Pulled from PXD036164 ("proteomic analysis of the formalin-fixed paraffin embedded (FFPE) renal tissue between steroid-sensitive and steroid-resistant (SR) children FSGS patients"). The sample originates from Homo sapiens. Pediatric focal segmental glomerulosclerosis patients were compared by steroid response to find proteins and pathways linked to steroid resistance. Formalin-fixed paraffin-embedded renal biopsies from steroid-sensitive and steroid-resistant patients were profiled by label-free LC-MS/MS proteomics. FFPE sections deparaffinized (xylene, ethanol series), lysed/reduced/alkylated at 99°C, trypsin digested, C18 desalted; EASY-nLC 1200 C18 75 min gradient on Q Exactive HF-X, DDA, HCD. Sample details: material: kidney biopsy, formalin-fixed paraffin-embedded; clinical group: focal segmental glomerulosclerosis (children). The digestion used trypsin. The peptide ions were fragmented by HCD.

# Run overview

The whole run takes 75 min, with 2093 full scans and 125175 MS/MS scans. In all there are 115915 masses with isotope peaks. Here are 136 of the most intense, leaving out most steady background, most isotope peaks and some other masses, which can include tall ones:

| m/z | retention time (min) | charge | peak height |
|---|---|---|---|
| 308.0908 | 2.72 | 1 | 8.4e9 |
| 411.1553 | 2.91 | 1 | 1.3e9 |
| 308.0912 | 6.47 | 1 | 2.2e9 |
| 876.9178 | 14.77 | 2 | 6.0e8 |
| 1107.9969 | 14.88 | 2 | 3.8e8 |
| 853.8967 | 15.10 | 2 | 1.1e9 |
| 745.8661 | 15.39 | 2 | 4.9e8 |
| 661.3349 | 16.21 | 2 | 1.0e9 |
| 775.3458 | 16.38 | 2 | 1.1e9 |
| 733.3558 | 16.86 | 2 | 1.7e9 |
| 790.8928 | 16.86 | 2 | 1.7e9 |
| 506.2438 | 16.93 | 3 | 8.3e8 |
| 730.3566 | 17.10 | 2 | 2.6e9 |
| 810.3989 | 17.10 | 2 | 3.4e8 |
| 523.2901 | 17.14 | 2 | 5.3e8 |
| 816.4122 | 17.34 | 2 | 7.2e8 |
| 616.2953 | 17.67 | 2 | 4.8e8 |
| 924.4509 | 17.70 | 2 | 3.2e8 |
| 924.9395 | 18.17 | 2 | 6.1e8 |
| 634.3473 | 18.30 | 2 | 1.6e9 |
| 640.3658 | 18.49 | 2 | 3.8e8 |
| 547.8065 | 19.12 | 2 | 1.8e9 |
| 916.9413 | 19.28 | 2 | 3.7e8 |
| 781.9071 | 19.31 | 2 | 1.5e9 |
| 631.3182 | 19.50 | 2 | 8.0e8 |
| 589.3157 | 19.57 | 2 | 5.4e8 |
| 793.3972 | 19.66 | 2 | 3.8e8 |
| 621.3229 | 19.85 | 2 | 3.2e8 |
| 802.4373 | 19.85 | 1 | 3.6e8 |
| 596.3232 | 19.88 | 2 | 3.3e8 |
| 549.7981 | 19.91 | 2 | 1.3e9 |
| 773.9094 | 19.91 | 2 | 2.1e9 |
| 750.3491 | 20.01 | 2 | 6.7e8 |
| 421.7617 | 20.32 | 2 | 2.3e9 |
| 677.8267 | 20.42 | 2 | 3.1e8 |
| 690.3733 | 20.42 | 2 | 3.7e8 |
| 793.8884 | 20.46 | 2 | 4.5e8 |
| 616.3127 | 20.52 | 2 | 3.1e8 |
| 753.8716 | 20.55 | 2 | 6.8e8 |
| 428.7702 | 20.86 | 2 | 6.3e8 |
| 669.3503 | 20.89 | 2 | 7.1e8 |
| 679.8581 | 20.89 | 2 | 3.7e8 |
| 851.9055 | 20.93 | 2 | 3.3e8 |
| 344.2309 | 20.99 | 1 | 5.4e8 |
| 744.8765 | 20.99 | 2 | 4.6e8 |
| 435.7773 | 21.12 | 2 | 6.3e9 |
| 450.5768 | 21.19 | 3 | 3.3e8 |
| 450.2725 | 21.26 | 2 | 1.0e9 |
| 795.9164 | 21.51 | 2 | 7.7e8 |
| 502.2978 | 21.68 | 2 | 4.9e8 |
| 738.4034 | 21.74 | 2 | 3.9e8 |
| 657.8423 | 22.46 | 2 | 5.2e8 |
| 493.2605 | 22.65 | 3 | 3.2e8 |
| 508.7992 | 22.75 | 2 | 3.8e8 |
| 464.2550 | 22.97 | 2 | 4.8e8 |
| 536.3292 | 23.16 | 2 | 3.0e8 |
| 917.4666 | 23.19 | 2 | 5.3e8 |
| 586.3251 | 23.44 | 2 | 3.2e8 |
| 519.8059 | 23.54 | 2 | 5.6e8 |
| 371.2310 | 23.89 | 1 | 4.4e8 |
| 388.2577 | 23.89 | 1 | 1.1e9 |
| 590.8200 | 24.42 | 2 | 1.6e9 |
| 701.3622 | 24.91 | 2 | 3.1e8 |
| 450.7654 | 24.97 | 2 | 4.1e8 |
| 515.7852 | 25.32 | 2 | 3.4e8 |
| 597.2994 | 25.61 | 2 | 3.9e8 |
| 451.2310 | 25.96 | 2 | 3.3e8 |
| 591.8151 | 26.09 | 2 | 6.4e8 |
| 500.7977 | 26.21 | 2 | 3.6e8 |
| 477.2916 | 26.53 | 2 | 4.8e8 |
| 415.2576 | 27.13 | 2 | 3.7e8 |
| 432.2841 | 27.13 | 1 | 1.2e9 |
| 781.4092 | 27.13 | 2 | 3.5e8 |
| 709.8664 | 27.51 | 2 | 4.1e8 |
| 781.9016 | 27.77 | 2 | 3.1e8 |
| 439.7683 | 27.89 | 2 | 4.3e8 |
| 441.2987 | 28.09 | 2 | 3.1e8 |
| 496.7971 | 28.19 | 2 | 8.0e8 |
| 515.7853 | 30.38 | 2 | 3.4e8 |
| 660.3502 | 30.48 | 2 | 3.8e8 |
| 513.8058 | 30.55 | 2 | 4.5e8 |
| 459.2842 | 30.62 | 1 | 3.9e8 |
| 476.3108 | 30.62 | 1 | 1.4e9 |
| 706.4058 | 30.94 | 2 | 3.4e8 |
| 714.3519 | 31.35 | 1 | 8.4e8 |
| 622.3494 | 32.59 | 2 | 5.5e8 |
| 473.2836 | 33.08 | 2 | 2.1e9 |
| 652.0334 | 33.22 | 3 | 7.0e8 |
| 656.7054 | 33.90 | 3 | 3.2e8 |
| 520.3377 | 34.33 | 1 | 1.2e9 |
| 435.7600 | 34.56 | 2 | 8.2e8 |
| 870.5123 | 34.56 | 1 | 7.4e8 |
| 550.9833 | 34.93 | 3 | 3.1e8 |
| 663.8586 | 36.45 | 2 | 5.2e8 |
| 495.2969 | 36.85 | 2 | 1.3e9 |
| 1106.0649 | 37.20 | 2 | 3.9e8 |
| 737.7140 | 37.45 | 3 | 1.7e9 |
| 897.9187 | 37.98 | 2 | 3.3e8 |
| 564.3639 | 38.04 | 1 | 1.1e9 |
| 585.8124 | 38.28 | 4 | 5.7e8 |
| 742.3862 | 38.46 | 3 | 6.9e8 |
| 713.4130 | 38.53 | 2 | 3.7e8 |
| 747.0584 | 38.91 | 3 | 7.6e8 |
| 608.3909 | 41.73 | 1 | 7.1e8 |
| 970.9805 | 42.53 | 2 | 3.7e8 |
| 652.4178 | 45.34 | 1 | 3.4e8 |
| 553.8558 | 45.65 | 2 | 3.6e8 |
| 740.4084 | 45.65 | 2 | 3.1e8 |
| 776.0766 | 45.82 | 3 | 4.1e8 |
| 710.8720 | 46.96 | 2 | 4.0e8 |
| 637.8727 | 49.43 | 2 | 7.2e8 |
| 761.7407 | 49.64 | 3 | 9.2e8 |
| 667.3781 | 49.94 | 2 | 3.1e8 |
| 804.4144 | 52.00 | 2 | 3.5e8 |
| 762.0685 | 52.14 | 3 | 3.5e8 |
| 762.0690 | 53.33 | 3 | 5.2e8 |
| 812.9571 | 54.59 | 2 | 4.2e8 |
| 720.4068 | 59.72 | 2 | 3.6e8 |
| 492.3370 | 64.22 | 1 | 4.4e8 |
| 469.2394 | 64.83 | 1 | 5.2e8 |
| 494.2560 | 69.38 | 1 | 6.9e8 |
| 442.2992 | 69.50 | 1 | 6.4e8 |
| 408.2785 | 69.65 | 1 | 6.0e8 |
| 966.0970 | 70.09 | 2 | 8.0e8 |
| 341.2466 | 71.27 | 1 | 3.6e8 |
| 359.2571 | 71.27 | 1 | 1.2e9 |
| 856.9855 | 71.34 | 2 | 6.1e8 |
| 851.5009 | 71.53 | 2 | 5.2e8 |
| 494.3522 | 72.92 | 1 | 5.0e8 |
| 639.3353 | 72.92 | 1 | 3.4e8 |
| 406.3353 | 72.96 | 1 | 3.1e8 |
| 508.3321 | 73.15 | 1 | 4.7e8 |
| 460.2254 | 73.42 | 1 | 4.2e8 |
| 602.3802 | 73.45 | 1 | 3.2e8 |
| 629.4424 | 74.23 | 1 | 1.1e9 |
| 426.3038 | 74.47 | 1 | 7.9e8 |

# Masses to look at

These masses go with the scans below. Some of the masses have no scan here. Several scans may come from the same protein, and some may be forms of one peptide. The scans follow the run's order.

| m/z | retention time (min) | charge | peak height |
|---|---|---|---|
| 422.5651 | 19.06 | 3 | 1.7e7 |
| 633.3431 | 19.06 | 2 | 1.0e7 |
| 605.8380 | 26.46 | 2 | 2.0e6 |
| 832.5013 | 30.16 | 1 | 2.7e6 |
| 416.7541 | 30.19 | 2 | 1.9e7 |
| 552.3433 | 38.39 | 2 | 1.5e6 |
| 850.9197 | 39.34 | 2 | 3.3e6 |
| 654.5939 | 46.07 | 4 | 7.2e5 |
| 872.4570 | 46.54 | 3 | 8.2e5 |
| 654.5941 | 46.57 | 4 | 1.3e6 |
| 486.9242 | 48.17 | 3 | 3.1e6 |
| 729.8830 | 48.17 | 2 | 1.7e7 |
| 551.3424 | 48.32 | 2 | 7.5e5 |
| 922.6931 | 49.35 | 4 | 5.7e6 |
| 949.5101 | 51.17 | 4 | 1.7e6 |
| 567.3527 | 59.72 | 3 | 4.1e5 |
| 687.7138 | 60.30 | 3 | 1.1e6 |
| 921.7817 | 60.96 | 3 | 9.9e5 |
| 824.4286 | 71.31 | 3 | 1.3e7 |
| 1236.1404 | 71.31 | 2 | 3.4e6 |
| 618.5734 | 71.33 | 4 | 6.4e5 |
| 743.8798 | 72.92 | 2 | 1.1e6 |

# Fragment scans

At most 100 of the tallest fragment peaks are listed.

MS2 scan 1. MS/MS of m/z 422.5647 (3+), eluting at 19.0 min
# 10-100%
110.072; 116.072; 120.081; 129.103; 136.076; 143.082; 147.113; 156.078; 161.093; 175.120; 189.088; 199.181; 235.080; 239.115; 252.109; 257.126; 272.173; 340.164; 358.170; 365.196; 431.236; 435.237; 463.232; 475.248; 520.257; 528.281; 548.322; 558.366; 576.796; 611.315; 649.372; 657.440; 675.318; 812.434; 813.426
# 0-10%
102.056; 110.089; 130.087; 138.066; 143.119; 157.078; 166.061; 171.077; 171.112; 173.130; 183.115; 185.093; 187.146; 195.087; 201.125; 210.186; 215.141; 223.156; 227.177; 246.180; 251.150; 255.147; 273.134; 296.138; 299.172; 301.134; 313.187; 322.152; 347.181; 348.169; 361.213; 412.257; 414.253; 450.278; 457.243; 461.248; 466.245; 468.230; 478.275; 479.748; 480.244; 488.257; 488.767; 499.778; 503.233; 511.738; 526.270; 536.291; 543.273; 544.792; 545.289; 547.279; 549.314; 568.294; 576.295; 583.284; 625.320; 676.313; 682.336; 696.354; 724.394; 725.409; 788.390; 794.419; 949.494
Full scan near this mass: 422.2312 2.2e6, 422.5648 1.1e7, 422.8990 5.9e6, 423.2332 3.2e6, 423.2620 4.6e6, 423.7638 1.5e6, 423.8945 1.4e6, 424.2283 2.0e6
Identified fragments: 156.078: y1, 110.072: imm. H, 199.181: a2, 365.196: int. LNH, 257.126: y2, 239.115: y2-H2O, 358.170: y3, 611.315: y6-CH4SO, 463.232: y8 2+, 520.257: y9 2+, 675.318: y6, 340.164: y3-H2O, 576.796: y10 2+, 528.281: y5, 431.236: y8-CH4SO 2+, 511.738: y9-NH3 2+, 488.257: y9-CH4SO 2+, 227.177: b2, 478.275: b4, 457.243: y4, 138.066: y1-H2O, 461.248: b4-NH3
Best match: LLNHIM(ox)AVTTH - 99%

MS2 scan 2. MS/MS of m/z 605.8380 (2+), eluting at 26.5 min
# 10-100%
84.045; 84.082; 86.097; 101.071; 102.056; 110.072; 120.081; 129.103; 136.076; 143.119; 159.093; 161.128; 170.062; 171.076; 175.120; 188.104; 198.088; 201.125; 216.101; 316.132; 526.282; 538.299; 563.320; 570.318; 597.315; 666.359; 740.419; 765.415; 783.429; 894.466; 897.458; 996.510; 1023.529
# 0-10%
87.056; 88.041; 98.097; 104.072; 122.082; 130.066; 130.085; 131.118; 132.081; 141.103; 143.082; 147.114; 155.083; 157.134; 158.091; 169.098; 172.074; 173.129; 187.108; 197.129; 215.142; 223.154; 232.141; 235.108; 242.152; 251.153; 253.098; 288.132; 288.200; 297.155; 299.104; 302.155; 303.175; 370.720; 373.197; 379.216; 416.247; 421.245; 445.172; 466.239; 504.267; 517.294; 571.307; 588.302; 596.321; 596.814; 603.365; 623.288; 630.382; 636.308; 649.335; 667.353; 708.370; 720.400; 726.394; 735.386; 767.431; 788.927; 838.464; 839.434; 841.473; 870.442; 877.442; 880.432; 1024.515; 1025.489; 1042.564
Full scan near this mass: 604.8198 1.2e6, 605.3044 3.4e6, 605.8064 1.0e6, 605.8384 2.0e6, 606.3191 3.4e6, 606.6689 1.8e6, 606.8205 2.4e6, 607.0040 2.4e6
Identified fragments: nothing assigned
Best match: no peptide assigned

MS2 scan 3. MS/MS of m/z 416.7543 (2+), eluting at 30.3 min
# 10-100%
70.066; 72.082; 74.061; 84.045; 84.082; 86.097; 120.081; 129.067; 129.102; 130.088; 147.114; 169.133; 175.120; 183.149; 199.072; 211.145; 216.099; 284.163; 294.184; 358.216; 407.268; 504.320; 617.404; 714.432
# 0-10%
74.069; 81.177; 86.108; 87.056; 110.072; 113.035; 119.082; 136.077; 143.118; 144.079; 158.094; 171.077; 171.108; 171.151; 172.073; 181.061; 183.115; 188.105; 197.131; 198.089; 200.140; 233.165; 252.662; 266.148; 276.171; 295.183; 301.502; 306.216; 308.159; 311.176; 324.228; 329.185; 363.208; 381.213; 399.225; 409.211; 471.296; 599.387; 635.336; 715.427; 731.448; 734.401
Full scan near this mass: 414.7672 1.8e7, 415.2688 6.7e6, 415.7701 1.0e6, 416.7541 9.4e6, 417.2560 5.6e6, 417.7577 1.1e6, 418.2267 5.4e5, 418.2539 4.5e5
Identified fragments: 74.061: a1, 216.099: b2, 294.184: y2, 504.320: y4, 86.097: imm. L/I, 147.114: y1, 70.066: imm. P, 211.145: int. LP, 617.404: y5, 129.102: y1-H2O, 183.149: int. LP-CO, 130.088: y1-NH3, 358.216: int. PIF, 407.268: y3, 120.081: imm. F, 84.082: imm. K-NH3, 199.072: b2-NH3, 276.171: y2-H2O, 198.089: b2-H2O, 188.105: a2, 252.662: y4 2+, 324.228: int. LPI, 731.448: y6, 329.185: b3, 409.211: b4-NH3, 87.056: imm. N, 311.176: b3-H2O, 471.296: int. LPIF
Best match: TNLPIFK - 99%

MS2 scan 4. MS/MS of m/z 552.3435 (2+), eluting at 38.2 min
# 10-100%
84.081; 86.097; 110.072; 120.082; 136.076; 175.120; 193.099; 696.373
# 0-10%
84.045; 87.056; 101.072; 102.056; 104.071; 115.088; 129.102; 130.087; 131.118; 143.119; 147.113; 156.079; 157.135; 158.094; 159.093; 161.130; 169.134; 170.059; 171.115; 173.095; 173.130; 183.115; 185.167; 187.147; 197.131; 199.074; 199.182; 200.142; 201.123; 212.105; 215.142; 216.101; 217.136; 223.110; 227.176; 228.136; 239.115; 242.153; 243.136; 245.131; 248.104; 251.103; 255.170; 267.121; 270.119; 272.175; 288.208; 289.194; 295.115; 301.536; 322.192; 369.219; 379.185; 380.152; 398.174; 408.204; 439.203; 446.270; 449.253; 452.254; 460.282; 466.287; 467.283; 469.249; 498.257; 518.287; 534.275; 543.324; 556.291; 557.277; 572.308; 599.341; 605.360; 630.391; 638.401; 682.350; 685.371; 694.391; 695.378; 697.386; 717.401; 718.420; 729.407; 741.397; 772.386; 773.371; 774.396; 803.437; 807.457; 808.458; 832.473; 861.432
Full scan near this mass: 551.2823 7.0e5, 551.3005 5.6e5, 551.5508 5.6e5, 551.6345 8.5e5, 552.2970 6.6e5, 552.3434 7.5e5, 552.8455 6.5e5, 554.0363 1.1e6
Identified fragments: 86.097: imm. L/I, 175.120: y1, 466.287: y4, 272.175: y2, 638.401: b5, 369.219: b3, 87.056: imm. N, 605.360: y5-NH3, 255.170: b2, 832.473: y7-NH3, 158.094: y1-NH3, 718.420: b6-NH3, 543.324: prec-H2O 2+, 227.176: a2, 449.253: y4-NH3
Best match: (fo)-LLNIRPPPR - 50%

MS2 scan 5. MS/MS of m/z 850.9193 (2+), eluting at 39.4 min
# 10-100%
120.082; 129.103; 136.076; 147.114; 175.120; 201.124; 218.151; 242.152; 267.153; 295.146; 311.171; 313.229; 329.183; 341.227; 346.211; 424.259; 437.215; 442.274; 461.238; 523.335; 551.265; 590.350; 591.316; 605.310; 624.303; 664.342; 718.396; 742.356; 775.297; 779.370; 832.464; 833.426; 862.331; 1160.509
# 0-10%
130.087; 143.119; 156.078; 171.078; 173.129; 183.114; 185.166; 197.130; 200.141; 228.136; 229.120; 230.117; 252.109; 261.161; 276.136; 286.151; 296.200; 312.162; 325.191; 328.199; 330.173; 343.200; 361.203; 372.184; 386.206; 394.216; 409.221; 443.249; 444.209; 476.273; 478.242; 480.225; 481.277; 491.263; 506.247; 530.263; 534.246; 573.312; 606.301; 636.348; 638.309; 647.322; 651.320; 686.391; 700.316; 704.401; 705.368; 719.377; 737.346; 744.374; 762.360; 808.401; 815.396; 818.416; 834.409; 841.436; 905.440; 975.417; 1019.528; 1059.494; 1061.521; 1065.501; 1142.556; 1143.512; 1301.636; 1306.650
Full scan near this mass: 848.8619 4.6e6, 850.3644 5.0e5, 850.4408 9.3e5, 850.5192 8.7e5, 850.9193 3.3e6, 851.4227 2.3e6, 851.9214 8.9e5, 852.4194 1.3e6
Identified fragments: 461.238: y4, 242.152: b3, 624.303: y5, 424.259: b5-H2O, 218.151: y2, 346.211: y3, 147.114: y1, 129.103: y1-H2O, 329.183: y3-NH3, 775.297: y6, 442.274: b5, 201.124: y2-NH3, 862.331: y7, 136.076: imm. Y, 130.087: y1-NH3, 975.417: y8, 444.209: y4-NH3, 328.199: y3-H2O, 200.141: y2-H2O, 386.206: int. TVGQ
Best match: GALVTVGQLSC(triox)YDQAK - 90%

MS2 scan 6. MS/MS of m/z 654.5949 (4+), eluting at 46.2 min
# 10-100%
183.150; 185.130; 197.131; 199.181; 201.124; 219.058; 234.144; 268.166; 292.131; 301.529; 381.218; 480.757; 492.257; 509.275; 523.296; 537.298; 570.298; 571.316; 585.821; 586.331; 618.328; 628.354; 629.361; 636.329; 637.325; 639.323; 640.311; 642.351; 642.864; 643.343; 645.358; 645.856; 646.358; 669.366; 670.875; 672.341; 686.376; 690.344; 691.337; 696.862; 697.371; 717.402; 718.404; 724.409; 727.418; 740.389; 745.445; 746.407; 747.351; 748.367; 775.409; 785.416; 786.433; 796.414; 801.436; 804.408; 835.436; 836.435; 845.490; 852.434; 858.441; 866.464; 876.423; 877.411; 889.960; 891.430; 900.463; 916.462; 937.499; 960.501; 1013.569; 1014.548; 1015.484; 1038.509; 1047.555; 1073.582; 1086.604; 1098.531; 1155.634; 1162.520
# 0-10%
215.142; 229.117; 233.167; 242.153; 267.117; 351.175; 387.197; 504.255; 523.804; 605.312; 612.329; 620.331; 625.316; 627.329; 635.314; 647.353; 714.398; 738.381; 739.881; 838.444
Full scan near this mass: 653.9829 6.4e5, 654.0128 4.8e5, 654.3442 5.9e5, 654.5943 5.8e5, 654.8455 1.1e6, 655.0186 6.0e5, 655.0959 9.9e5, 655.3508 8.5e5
Identified fragments: 537.298: b10 2+, 670.875: b13 2+, 480.757: b9 2+, 672.341: y5, 1015.484: y8, 1073.582: b10, 585.821: b11 2+, 381.218: y3, 785.416: y6, 900.463: y7, 727.418: b14 2+, 960.501: b9, 268.166: int. PLG, 845.490: b8, 509.275: y4, 877.411: y15-NH3 2+, 1162.520: y9, 718.404: b14-H2O 2+, 717.402: b7, 858.441: b16 2+, 234.144: y2
Best match: IRPGGVHQDLPLGLM(ox)DDIYQFSK - 99%

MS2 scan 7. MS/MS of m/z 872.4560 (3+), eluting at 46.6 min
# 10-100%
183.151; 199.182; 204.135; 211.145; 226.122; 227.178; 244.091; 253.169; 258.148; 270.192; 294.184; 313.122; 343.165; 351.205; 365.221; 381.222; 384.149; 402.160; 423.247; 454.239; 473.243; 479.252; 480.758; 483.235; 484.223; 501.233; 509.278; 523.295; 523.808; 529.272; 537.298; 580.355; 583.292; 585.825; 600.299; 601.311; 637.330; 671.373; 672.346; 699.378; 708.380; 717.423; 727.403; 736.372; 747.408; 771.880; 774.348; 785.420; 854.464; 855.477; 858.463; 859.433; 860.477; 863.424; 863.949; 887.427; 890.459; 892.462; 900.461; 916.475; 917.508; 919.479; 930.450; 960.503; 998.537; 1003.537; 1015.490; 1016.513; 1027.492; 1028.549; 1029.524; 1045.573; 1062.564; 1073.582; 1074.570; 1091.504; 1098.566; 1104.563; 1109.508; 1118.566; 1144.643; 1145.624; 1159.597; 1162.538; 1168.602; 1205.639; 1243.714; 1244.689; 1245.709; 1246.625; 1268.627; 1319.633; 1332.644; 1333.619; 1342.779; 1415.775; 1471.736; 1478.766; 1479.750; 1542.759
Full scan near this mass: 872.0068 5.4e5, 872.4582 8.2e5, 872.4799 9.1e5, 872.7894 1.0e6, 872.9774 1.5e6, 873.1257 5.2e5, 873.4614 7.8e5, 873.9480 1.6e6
The same neutral mass as scan 6, in a different charge state and at about the same time. The peaks in common include that scan's b11 2+, y3, y4, y5, y6, y7, y8 and y9.
Identified fragments: 480.758: b9 2+, 537.298: b10 2+, 1073.582: b10, 960.503: b9, 509.278: y4, 1332.644: y11, 1542.759: y13, 717.423: b7, 585.825: b11 2+, 771.880: y13 2+, 672.346: y5, 1015.490: y8, 580.355: b6, 1478.766: y13-CH4SO, 1268.627: y11-CH4SO, 381.222: y3, 270.192: b2, 785.420: y6, 1162.538: y9, 900.461: y7, 253.169: b2-NH3, 423.247: b8 2+, 858.463: b16 2+
Best match: IRPGGVHQDLPLGLM(ox)DDIYQFSK - 99%

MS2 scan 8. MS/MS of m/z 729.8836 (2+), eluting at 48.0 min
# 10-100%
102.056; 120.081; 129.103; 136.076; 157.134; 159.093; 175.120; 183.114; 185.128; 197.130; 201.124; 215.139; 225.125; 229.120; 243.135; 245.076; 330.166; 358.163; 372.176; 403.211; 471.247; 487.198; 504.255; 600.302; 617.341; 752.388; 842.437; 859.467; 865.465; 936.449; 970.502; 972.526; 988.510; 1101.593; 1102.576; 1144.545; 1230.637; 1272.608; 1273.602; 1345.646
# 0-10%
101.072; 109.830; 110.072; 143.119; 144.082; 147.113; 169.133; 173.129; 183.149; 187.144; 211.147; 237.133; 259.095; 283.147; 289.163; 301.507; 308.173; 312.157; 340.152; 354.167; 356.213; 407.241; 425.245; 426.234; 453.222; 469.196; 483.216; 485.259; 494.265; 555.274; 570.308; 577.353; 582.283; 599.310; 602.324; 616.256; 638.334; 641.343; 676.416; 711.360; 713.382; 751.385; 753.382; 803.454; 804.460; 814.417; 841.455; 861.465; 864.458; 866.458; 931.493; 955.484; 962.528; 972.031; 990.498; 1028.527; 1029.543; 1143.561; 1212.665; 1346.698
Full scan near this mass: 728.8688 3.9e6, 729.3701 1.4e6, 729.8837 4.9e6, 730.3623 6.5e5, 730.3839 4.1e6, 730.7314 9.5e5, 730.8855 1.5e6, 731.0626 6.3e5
Identified fragments: 988.510: y8, 859.467: y7, 504.255: y4, 358.163: b3, 617.341: y5, 229.120: b2, 1101.593: y9, 245.076: int. DE, 175.120: y1, 201.124: a2, 243.135: int. EL, 403.211: y3, 215.139: int. LT, 102.056: imm. E, 372.176: int. ELE, 1230.637: y10, 471.247: b4, 970.502: y8-H2O, 842.437: y7-NH3, 197.130: int. LT-H2O, 330.166: a3, 225.125: int. EL-H2O, 289.163: y2, 259.095: int. EE, 354.167: int. ELE-H2O, 841.455: y7-H2O, 340.152: b3-H2O, 582.283: b5-H2O, 485.259: int. LEEL, 187.144: int. LT-CO
Best match: LDELEELLTNNR - 99%

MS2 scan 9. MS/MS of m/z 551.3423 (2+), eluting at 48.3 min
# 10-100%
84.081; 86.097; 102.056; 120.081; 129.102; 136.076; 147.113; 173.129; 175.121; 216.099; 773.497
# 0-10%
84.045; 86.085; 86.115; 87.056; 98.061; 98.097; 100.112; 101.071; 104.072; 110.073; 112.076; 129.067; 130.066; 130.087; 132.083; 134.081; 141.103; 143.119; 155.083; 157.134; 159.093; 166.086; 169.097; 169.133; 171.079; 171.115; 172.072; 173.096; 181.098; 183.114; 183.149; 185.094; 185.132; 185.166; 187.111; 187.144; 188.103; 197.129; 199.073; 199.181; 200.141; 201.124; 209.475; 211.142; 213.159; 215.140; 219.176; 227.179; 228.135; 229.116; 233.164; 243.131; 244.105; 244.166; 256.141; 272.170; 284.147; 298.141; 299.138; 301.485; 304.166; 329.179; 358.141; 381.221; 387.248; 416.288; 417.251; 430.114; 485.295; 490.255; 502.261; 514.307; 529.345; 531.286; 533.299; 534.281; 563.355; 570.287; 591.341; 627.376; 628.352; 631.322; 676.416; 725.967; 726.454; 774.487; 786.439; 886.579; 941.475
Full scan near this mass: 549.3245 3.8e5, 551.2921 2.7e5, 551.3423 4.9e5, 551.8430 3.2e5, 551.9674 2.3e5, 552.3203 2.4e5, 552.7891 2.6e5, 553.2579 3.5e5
Relative to scan 3, this peptide measures about 269.18 Da heavier. Recurring here: scan 3's b2, b3 and y1. Shifted by that mass, divided by the ion's charge: scan 3's y2 to 563.355 (y4 here), y4 to 773.497 (y6 here), y4 2+ to 387.248 (y6 2+ here), y5 to 886.579 (y7 here).
Identified fragments: 86.097: imm. L/I, 216.099: b2, 120.081: imm. F, 773.497: y6, 84.081: imm. K-NH3, 147.113: y1, 129.102: y1-H2O, 514.307: int. PIFK(fo), 130.087: y1-NH3, 563.355: y4, 87.056: imm. N, 387.248: y6 2+, 416.288: y3, 199.073: b2-NH3, 329.179: b3, 886.579: y7, 417.251: int. IFK(fo), 188.103: a2
Best match: TNLPIFK(fo)LK - 90%

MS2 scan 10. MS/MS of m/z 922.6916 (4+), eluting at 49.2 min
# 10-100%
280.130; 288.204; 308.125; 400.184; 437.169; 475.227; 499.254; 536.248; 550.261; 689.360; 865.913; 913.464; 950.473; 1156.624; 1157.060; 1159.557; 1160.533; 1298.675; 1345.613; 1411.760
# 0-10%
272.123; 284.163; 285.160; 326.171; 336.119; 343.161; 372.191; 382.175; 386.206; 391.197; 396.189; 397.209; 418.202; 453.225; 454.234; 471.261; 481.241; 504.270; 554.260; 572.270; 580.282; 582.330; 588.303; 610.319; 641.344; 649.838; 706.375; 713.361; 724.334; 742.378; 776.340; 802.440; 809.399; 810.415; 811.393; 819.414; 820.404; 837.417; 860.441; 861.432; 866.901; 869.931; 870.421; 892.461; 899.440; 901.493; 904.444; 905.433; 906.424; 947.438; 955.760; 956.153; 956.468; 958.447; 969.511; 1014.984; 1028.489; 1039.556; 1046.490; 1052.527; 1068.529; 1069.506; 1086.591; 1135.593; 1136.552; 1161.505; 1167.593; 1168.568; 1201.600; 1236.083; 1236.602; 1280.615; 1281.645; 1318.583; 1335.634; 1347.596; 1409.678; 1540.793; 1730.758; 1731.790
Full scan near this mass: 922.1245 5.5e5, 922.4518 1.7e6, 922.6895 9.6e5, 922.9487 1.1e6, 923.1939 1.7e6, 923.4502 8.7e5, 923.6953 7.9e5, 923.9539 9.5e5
Identified fragments: 1298.675: y12, 1411.760: y13, 400.184: int. DGQV, 689.360: y6, 475.227: y4, 1086.591: y10, 1540.793: y14, 649.838: y12 2+, 802.440: y7, 1281.645: y12-NH3, 901.493: y8, 706.375: y13 2+, 386.206: int. TIGN, 326.171: int. LPD, 418.202: y3, 610.319: int. PDGQVI, 1201.600: y11, 588.303: y5
Best match: LDSEQEM(ox)AMAASSSSVEKSYELPDGQVITIGNER - 45% / LDSEQEMAM(ox)AASSSSVEKSYELPDGQVITIGNER - 40%
The peaks do not settle the modification site.

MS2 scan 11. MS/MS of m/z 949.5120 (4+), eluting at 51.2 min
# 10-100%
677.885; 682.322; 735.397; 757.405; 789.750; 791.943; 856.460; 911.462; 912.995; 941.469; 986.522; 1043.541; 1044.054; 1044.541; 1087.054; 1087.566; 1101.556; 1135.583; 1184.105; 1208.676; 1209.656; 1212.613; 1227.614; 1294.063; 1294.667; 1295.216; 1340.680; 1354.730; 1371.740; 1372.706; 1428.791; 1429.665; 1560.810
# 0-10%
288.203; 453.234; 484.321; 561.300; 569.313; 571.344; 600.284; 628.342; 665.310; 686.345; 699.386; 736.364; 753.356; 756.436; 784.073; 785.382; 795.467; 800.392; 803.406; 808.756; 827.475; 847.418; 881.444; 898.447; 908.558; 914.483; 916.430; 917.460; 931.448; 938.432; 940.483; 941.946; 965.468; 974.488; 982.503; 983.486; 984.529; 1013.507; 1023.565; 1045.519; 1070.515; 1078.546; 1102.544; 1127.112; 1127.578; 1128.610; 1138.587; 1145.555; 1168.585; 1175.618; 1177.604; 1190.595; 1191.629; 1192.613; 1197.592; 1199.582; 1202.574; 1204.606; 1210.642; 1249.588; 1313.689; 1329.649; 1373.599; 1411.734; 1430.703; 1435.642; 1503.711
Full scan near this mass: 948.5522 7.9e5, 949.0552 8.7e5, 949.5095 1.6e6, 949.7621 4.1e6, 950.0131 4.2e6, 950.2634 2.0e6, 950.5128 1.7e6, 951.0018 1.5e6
Identified fragments: 789.750: y22 3+, 1135.583: y21 2+, 1212.613: y23 2+, 1184.105: y22 2+, 912.995: y17 2+, 856.460: y16 2+, 986.522: y18 2+, 1371.740: b12, 791.943: y15 2+, 1208.676: b11, 677.885: y13 2+, 735.397: y14 2+, 1354.730: y13, 757.405: y21 3+, 1087.054: y20 2+, 1043.541: y19 2+, 569.313: b10 2+, 808.756: y23 3+, 908.558: b8, 1175.618: y22-NH3 2+, 1411.734: b13-NH3, 795.467: b7, 1191.629: b11-NH3, 628.342: y12 2+, 803.406: b15-NH3 2+, 1078.546: y20-NH3 2+
Best match: LITKPQNLNDAYGPPSNFLEIDVSNPQTVGVGR(me2)GR - 30%

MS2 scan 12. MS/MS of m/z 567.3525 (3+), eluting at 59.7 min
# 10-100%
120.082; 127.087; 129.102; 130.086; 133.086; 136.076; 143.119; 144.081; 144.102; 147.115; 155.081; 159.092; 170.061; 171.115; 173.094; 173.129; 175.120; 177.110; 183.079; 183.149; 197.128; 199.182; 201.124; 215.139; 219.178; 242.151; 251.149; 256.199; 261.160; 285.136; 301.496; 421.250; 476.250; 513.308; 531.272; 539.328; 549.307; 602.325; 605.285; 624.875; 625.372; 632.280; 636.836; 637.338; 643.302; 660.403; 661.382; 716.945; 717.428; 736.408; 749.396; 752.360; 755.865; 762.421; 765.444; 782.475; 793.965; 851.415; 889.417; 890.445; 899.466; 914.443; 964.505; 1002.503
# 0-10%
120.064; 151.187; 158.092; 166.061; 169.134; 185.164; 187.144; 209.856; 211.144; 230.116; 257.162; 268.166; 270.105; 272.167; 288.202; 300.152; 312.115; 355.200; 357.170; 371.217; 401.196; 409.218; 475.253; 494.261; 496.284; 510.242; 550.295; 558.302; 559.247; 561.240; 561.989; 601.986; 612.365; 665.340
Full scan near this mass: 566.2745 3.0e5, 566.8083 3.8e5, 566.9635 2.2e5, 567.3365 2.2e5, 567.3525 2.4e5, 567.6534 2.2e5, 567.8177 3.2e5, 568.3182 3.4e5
Identified fragments: 120.082: imm. F, 660.403: y12 2+, 143.119: a2, 175.120: y1, 716.945: y13 2+, 136.076: imm. Y, 793.965: y15 2+, 513.308: y5, 625.372: y11 2+ isotope, 624.875: y11 2+, 242.151: int. AGI, 171.115: b2, 782.475: y8, 762.421: b7, 257.162: y5 2+, 158.092: y1-NH3, 288.202: y2, 268.166: b3, 496.284: y5-NH3
Best match: LGPLAFYK(me2)GLVPAGIR - 85%

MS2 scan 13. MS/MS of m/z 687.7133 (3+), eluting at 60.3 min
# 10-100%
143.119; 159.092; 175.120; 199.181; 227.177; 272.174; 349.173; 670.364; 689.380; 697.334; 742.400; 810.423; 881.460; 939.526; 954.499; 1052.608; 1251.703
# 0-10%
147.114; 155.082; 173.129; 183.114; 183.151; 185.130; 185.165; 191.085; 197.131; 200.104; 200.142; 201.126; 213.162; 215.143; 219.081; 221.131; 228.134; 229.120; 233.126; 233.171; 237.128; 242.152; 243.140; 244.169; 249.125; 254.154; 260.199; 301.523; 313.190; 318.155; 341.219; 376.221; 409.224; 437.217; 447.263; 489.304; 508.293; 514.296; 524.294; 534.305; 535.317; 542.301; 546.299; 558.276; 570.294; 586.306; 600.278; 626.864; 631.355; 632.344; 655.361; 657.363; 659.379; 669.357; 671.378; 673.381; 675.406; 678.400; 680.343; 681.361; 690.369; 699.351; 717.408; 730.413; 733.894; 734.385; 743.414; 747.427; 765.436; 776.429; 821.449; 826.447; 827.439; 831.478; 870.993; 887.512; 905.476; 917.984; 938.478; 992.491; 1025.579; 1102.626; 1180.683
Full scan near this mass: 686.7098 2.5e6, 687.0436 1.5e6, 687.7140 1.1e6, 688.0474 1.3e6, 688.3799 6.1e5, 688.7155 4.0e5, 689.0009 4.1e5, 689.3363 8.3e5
Identified fragments: 697.334: y5, 175.120: y1, 199.181: a2, 881.460: y7, 939.526: b7, 810.423: y6, 1052.608: b8, 227.177: b2, 1251.703: b10, 349.173: y5 2+, 992.491: y8-NH3, 917.984: y14 2+, 600.278: y4, 437.217: y3, 1180.683: b9, 675.406: b5, 313.190: int. LQA
Best match: LIEYK(me2)TYLQALPYFDR - 80%

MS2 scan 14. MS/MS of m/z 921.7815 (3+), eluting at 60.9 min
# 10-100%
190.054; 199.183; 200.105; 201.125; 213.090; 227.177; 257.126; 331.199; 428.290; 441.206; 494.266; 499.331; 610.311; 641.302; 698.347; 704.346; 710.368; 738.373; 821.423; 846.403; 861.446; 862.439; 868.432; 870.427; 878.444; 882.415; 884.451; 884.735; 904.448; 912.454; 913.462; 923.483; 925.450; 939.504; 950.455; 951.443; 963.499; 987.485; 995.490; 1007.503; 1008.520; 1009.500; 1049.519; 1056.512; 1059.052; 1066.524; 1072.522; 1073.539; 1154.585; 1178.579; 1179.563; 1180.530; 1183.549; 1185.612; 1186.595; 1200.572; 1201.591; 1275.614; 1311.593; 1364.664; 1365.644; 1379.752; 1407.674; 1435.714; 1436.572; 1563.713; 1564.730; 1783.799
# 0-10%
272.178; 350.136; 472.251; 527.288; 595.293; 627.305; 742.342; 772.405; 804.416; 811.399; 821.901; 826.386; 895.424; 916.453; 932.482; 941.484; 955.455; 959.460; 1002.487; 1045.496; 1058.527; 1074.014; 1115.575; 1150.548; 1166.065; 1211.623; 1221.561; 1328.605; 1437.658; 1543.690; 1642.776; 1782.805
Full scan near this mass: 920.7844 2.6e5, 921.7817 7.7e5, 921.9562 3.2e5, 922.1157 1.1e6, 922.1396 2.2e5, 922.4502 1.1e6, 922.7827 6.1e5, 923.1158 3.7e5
Identified fragments: 738.373: b6, 1178.579: b10, 925.450: y9, 1072.522: y10, 331.199: y3, 1049.519: b9, 950.455: b8, 1364.664: b11, 494.266: y4, 1008.520: y10-CH4SO, 868.432: y8, 641.302: y5, 1564.730: b13 isotope, 861.446: y9-CH4SO, 1563.713: b13, 1183.549: y11-NH3, 846.403: b14 2+, 610.311: b5, 1200.572: y11, 1311.593: y12-NH3, 811.399: y7
Best match: GVRQ(-nh3)WQPDVEWAQQFGGAVM(ox)YPSK - 60% / GVRQWQ(-nh3)PDVEWAQQFGGAVM(ox)YPSK - 10%
The peaks do not settle the modification site.

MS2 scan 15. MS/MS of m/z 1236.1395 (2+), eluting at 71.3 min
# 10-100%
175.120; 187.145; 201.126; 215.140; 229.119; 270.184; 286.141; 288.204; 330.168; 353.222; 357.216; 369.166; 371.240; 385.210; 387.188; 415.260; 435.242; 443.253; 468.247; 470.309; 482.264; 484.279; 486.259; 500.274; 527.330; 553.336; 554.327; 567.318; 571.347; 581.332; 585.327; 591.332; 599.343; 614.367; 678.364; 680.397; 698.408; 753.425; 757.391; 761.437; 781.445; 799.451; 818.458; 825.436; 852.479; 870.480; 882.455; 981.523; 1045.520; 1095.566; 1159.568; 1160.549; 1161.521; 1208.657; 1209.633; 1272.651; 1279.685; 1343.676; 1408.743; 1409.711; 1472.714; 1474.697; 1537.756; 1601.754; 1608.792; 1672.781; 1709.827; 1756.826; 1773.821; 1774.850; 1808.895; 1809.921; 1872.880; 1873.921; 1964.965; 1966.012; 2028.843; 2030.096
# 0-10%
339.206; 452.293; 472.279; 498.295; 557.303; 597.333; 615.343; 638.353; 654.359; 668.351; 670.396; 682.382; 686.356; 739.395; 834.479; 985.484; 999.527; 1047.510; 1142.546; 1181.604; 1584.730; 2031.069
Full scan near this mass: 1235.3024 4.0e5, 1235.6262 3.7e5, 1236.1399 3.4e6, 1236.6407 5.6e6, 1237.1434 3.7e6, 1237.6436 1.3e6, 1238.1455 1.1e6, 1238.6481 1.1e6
Identified fragments: 1773.821: y16, 882.455: y8, 1159.568: y10, 330.168: b3, 1601.754: y14, 581.332: b6-H2O, 1045.520: y9, 1272.651: y11, 1343.676: y12, 1672.781: y15, 1472.714: y13, 1095.566: y10-CH4SO, 678.364: y6, 599.343: b6, 818.458: y8-CH4SO, 482.264: b5-H2O, 385.210: int. DIGV, 435.242: y3, 981.523: b10-H2O, 500.274: b5, 1279.685: y12-CH4SO, 1408.743: b14-H2O, 591.332: y5, 187.145: a2, 680.397: b7-H2O, 825.436: y7, 1409.711: b14-NH3, 215.140: b2, 357.216: int. GVVT, 698.408: b7, 286.141: int. DIG, 571.347: a6, 201.126: int. VT, 614.367: y6-CH4SO, 175.120: y1, 781.445: b8-H2O, 852.479: b9-H2O, 415.260: a4, 371.240: y3-CH4SO, 870.480: b9, 288.204: y2, 799.451: b8, 270.184: int. IGV, 229.119: int. ID, 443.253: b4, 1756.826: y16-NH3, 527.330: y5-CH4SO, 470.309: y4-CH4SO, 761.437: y7-CH4SO, 1181.604: b12-H2O, 999.527: b10, 1584.730: y14-NH3, 1142.546: y10-NH3, 472.279: a5
Best match: TIDIGVVTAEEALNYGFSGVM(ox)LR - 99%

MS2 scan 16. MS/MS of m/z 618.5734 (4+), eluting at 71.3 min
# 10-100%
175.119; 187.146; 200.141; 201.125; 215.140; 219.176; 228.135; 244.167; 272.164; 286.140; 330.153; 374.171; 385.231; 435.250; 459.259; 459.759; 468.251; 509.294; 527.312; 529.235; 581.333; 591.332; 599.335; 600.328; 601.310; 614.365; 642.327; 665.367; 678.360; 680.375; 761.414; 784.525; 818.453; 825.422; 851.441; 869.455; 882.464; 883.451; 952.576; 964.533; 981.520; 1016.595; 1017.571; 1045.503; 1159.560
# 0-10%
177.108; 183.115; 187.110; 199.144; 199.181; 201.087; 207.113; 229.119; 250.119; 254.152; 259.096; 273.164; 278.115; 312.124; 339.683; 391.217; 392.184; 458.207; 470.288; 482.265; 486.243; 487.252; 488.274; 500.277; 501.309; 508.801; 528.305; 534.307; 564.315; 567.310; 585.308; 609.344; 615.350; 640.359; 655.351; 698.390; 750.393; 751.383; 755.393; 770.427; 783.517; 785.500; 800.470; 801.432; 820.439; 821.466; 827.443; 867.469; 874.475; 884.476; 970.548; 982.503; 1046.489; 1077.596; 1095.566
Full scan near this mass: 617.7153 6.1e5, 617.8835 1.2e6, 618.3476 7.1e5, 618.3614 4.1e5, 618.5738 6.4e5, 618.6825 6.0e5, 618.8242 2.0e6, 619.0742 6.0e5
The same neutral mass as scan 15, in a different charge state and at about the same time. Shared peaks include that scan's b6, y1, y5, y6, y7, y8, y9 and y10.
Identified fragments: 187.146: a2, 678.360: y6, 591.332: y5, 882.464: y8, 614.365: y6-CH4SO, 818.453: y8-CH4SO, 825.422: y7, 175.119: y1, 215.140: b2, 599.335: b6, 1045.503: y9, 981.520: b10-H2O, 581.333: b6-H2O, 1159.560: y10, 500.277: b5, 534.307: y4, 1095.566: y10-CH4SO, 339.683: y6 2+, 482.265: b5-H2O
Best match: TIDIGVVTAEEALNYGFSGVM(ox)LR - 99%

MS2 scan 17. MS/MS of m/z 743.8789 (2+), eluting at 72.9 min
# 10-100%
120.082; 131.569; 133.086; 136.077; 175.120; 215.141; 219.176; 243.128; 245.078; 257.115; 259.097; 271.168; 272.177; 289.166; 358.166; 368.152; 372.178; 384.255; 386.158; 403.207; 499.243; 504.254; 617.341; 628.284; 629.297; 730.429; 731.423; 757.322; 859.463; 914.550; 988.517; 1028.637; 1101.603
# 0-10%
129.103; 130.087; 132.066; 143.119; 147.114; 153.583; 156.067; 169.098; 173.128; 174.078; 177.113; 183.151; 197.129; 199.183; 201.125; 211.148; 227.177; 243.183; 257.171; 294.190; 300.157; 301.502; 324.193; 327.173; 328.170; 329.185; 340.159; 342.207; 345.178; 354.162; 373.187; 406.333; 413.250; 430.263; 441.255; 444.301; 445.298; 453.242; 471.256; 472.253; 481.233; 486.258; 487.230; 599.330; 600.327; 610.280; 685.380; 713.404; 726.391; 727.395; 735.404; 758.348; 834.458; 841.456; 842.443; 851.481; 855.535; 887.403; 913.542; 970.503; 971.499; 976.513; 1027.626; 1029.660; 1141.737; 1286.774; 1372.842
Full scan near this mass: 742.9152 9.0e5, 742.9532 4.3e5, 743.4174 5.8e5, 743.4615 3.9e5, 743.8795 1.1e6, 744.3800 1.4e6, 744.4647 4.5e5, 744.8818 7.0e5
Relative to scan 8, the neutral mass is about 27.99 Da heavier. Recurring here: scan 8's y1, y2, y3, y4, y5, y7, y8 and y9. Moved by the same mass: scan 8's b2 to 257.115, b3 to 386.158, b4 to 499.243.
Identified fragments: 386.158: b3, 504.254: y4, 617.341: y5, 988.517: y8, 499.243: b4, 859.463: y7, 730.429: y6, 257.115: b2, 403.207: y3, 628.284: b5, 245.078: int. DE, 175.120: y1, 757.322: b6, 372.178: int. ELE, 1101.603: y9, 289.166: y2, 368.152: b3-H2O, 358.166: a3, 215.141: int. LT, 842.443: y7-NH3, 487.230: y4-NH3, 971.499: y8-NH3, 227.177: int. LL, 970.503: y8-H2O, 481.233: b4-H2O, 841.456: y7-H2O, 199.183: int. LL-CO, 610.280: b5-H2O, 713.404: y6-NH3, 599.330: y5-H2O, 329.185: int. LTN, 197.129: int. LT-H2O
Best match: (fo)-LDELEELLTNNR - 90%

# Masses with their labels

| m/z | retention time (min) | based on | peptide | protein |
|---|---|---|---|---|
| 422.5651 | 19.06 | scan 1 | LLNHIM(ox)AVTTH | NDUFS2 |
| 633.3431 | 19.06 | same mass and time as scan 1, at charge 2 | LLNHIM(ox)AVTTH | NDUFS2 |
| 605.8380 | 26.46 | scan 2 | unassigned | - |
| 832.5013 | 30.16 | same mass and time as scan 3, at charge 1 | TNLPIFK | SNX3 (or a close relative) |
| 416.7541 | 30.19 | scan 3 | TNLPIFK | SNX3 (or a close relative) |
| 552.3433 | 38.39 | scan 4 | (fo)-LLNIRPPPR (only a guess) | NDUFS2, if the peptide is right |
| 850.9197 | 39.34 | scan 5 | GALVTVGQLSC(triox)YDQAK | SLC25A10 |
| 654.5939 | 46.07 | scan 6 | IRPGGVHQDLPLGLM(ox)DDIYQFSK | NDUFS2 |
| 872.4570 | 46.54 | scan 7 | IRPGGVHQDLPLGLM(ox)DDIYQFSK | NDUFS2 |
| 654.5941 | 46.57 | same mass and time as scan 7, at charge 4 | IRPGGVHQDLPLGLM(ox)DDIYQFSK | NDUFS2 |
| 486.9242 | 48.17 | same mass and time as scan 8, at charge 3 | LDELEELLTNNR | NDUFS2 |
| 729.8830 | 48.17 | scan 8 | LDELEELLTNNR | NDUFS2 |
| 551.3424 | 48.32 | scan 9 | TNLPIFK(fo)LK | SNX3 (or a close relative) |
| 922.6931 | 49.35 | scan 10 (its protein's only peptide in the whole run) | LDSEQEM(ox)AMAASSSSVEKSYELPDGQVITIGNER (site uncertain) | POTEKP (rests on one peptide) |
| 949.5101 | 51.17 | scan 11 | LITKPQNLNDAYGPPSNFLEIDVSNPQTVGVGR(me2)GR (only a guess) | SNX3, if the peptide is right |
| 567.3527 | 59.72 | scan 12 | LGPLAFYK(me2)GLVPAGIR | SLC25A10 |
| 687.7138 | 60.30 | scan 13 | LIEYK(me2)TYLQALPYFDR (uncertain) | NDUFS2, if the peptide is right |
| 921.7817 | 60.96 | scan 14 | GVRQ(-nh3)WQPDVEWAQQFGGAVM(ox)YPSK (uncertain) | NDUFS2, if the peptide is right |
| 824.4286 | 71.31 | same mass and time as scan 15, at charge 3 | TIDIGVVTAEEALNYGFSGVM(ox)LR | NDUFS2 |
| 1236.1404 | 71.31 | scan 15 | TIDIGVVTAEEALNYGFSGVM(ox)LR | NDUFS2 |
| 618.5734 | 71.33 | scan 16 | TIDIGVVTAEEALNYGFSGVM(ox)LR | NDUFS2 |
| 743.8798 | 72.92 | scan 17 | (fo)-LDELEELLTNNR | NDUFS2 |

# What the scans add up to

- Scans 1, 6, 7, 8, 15, 16 and 17: 4 peptides of NADH dehydrogenase [ubiquinone] iron-sulfur protein 2, mitochondrial (NDUFS2, O75306). These scans cover residues 180-190, 227-249, 255-266 and 272-294 of its 463 residues. Scans 4, 13 and 14 may belong here too.
- Scans 3 and 9: 2 peptides of Sorting nexin-3 (SNX3, O60493). These scans cover residues 55-63 of its 162 residues. Each could also come from a close relative. Scan 11 may belong here too.
- Scans 5 and 12: 2 peptides of Mitochondrial dicarboxylate carrier (SLC25A10, Q9UBX3). These scans cover residues 171-186 and 247-262 of its 287 residues.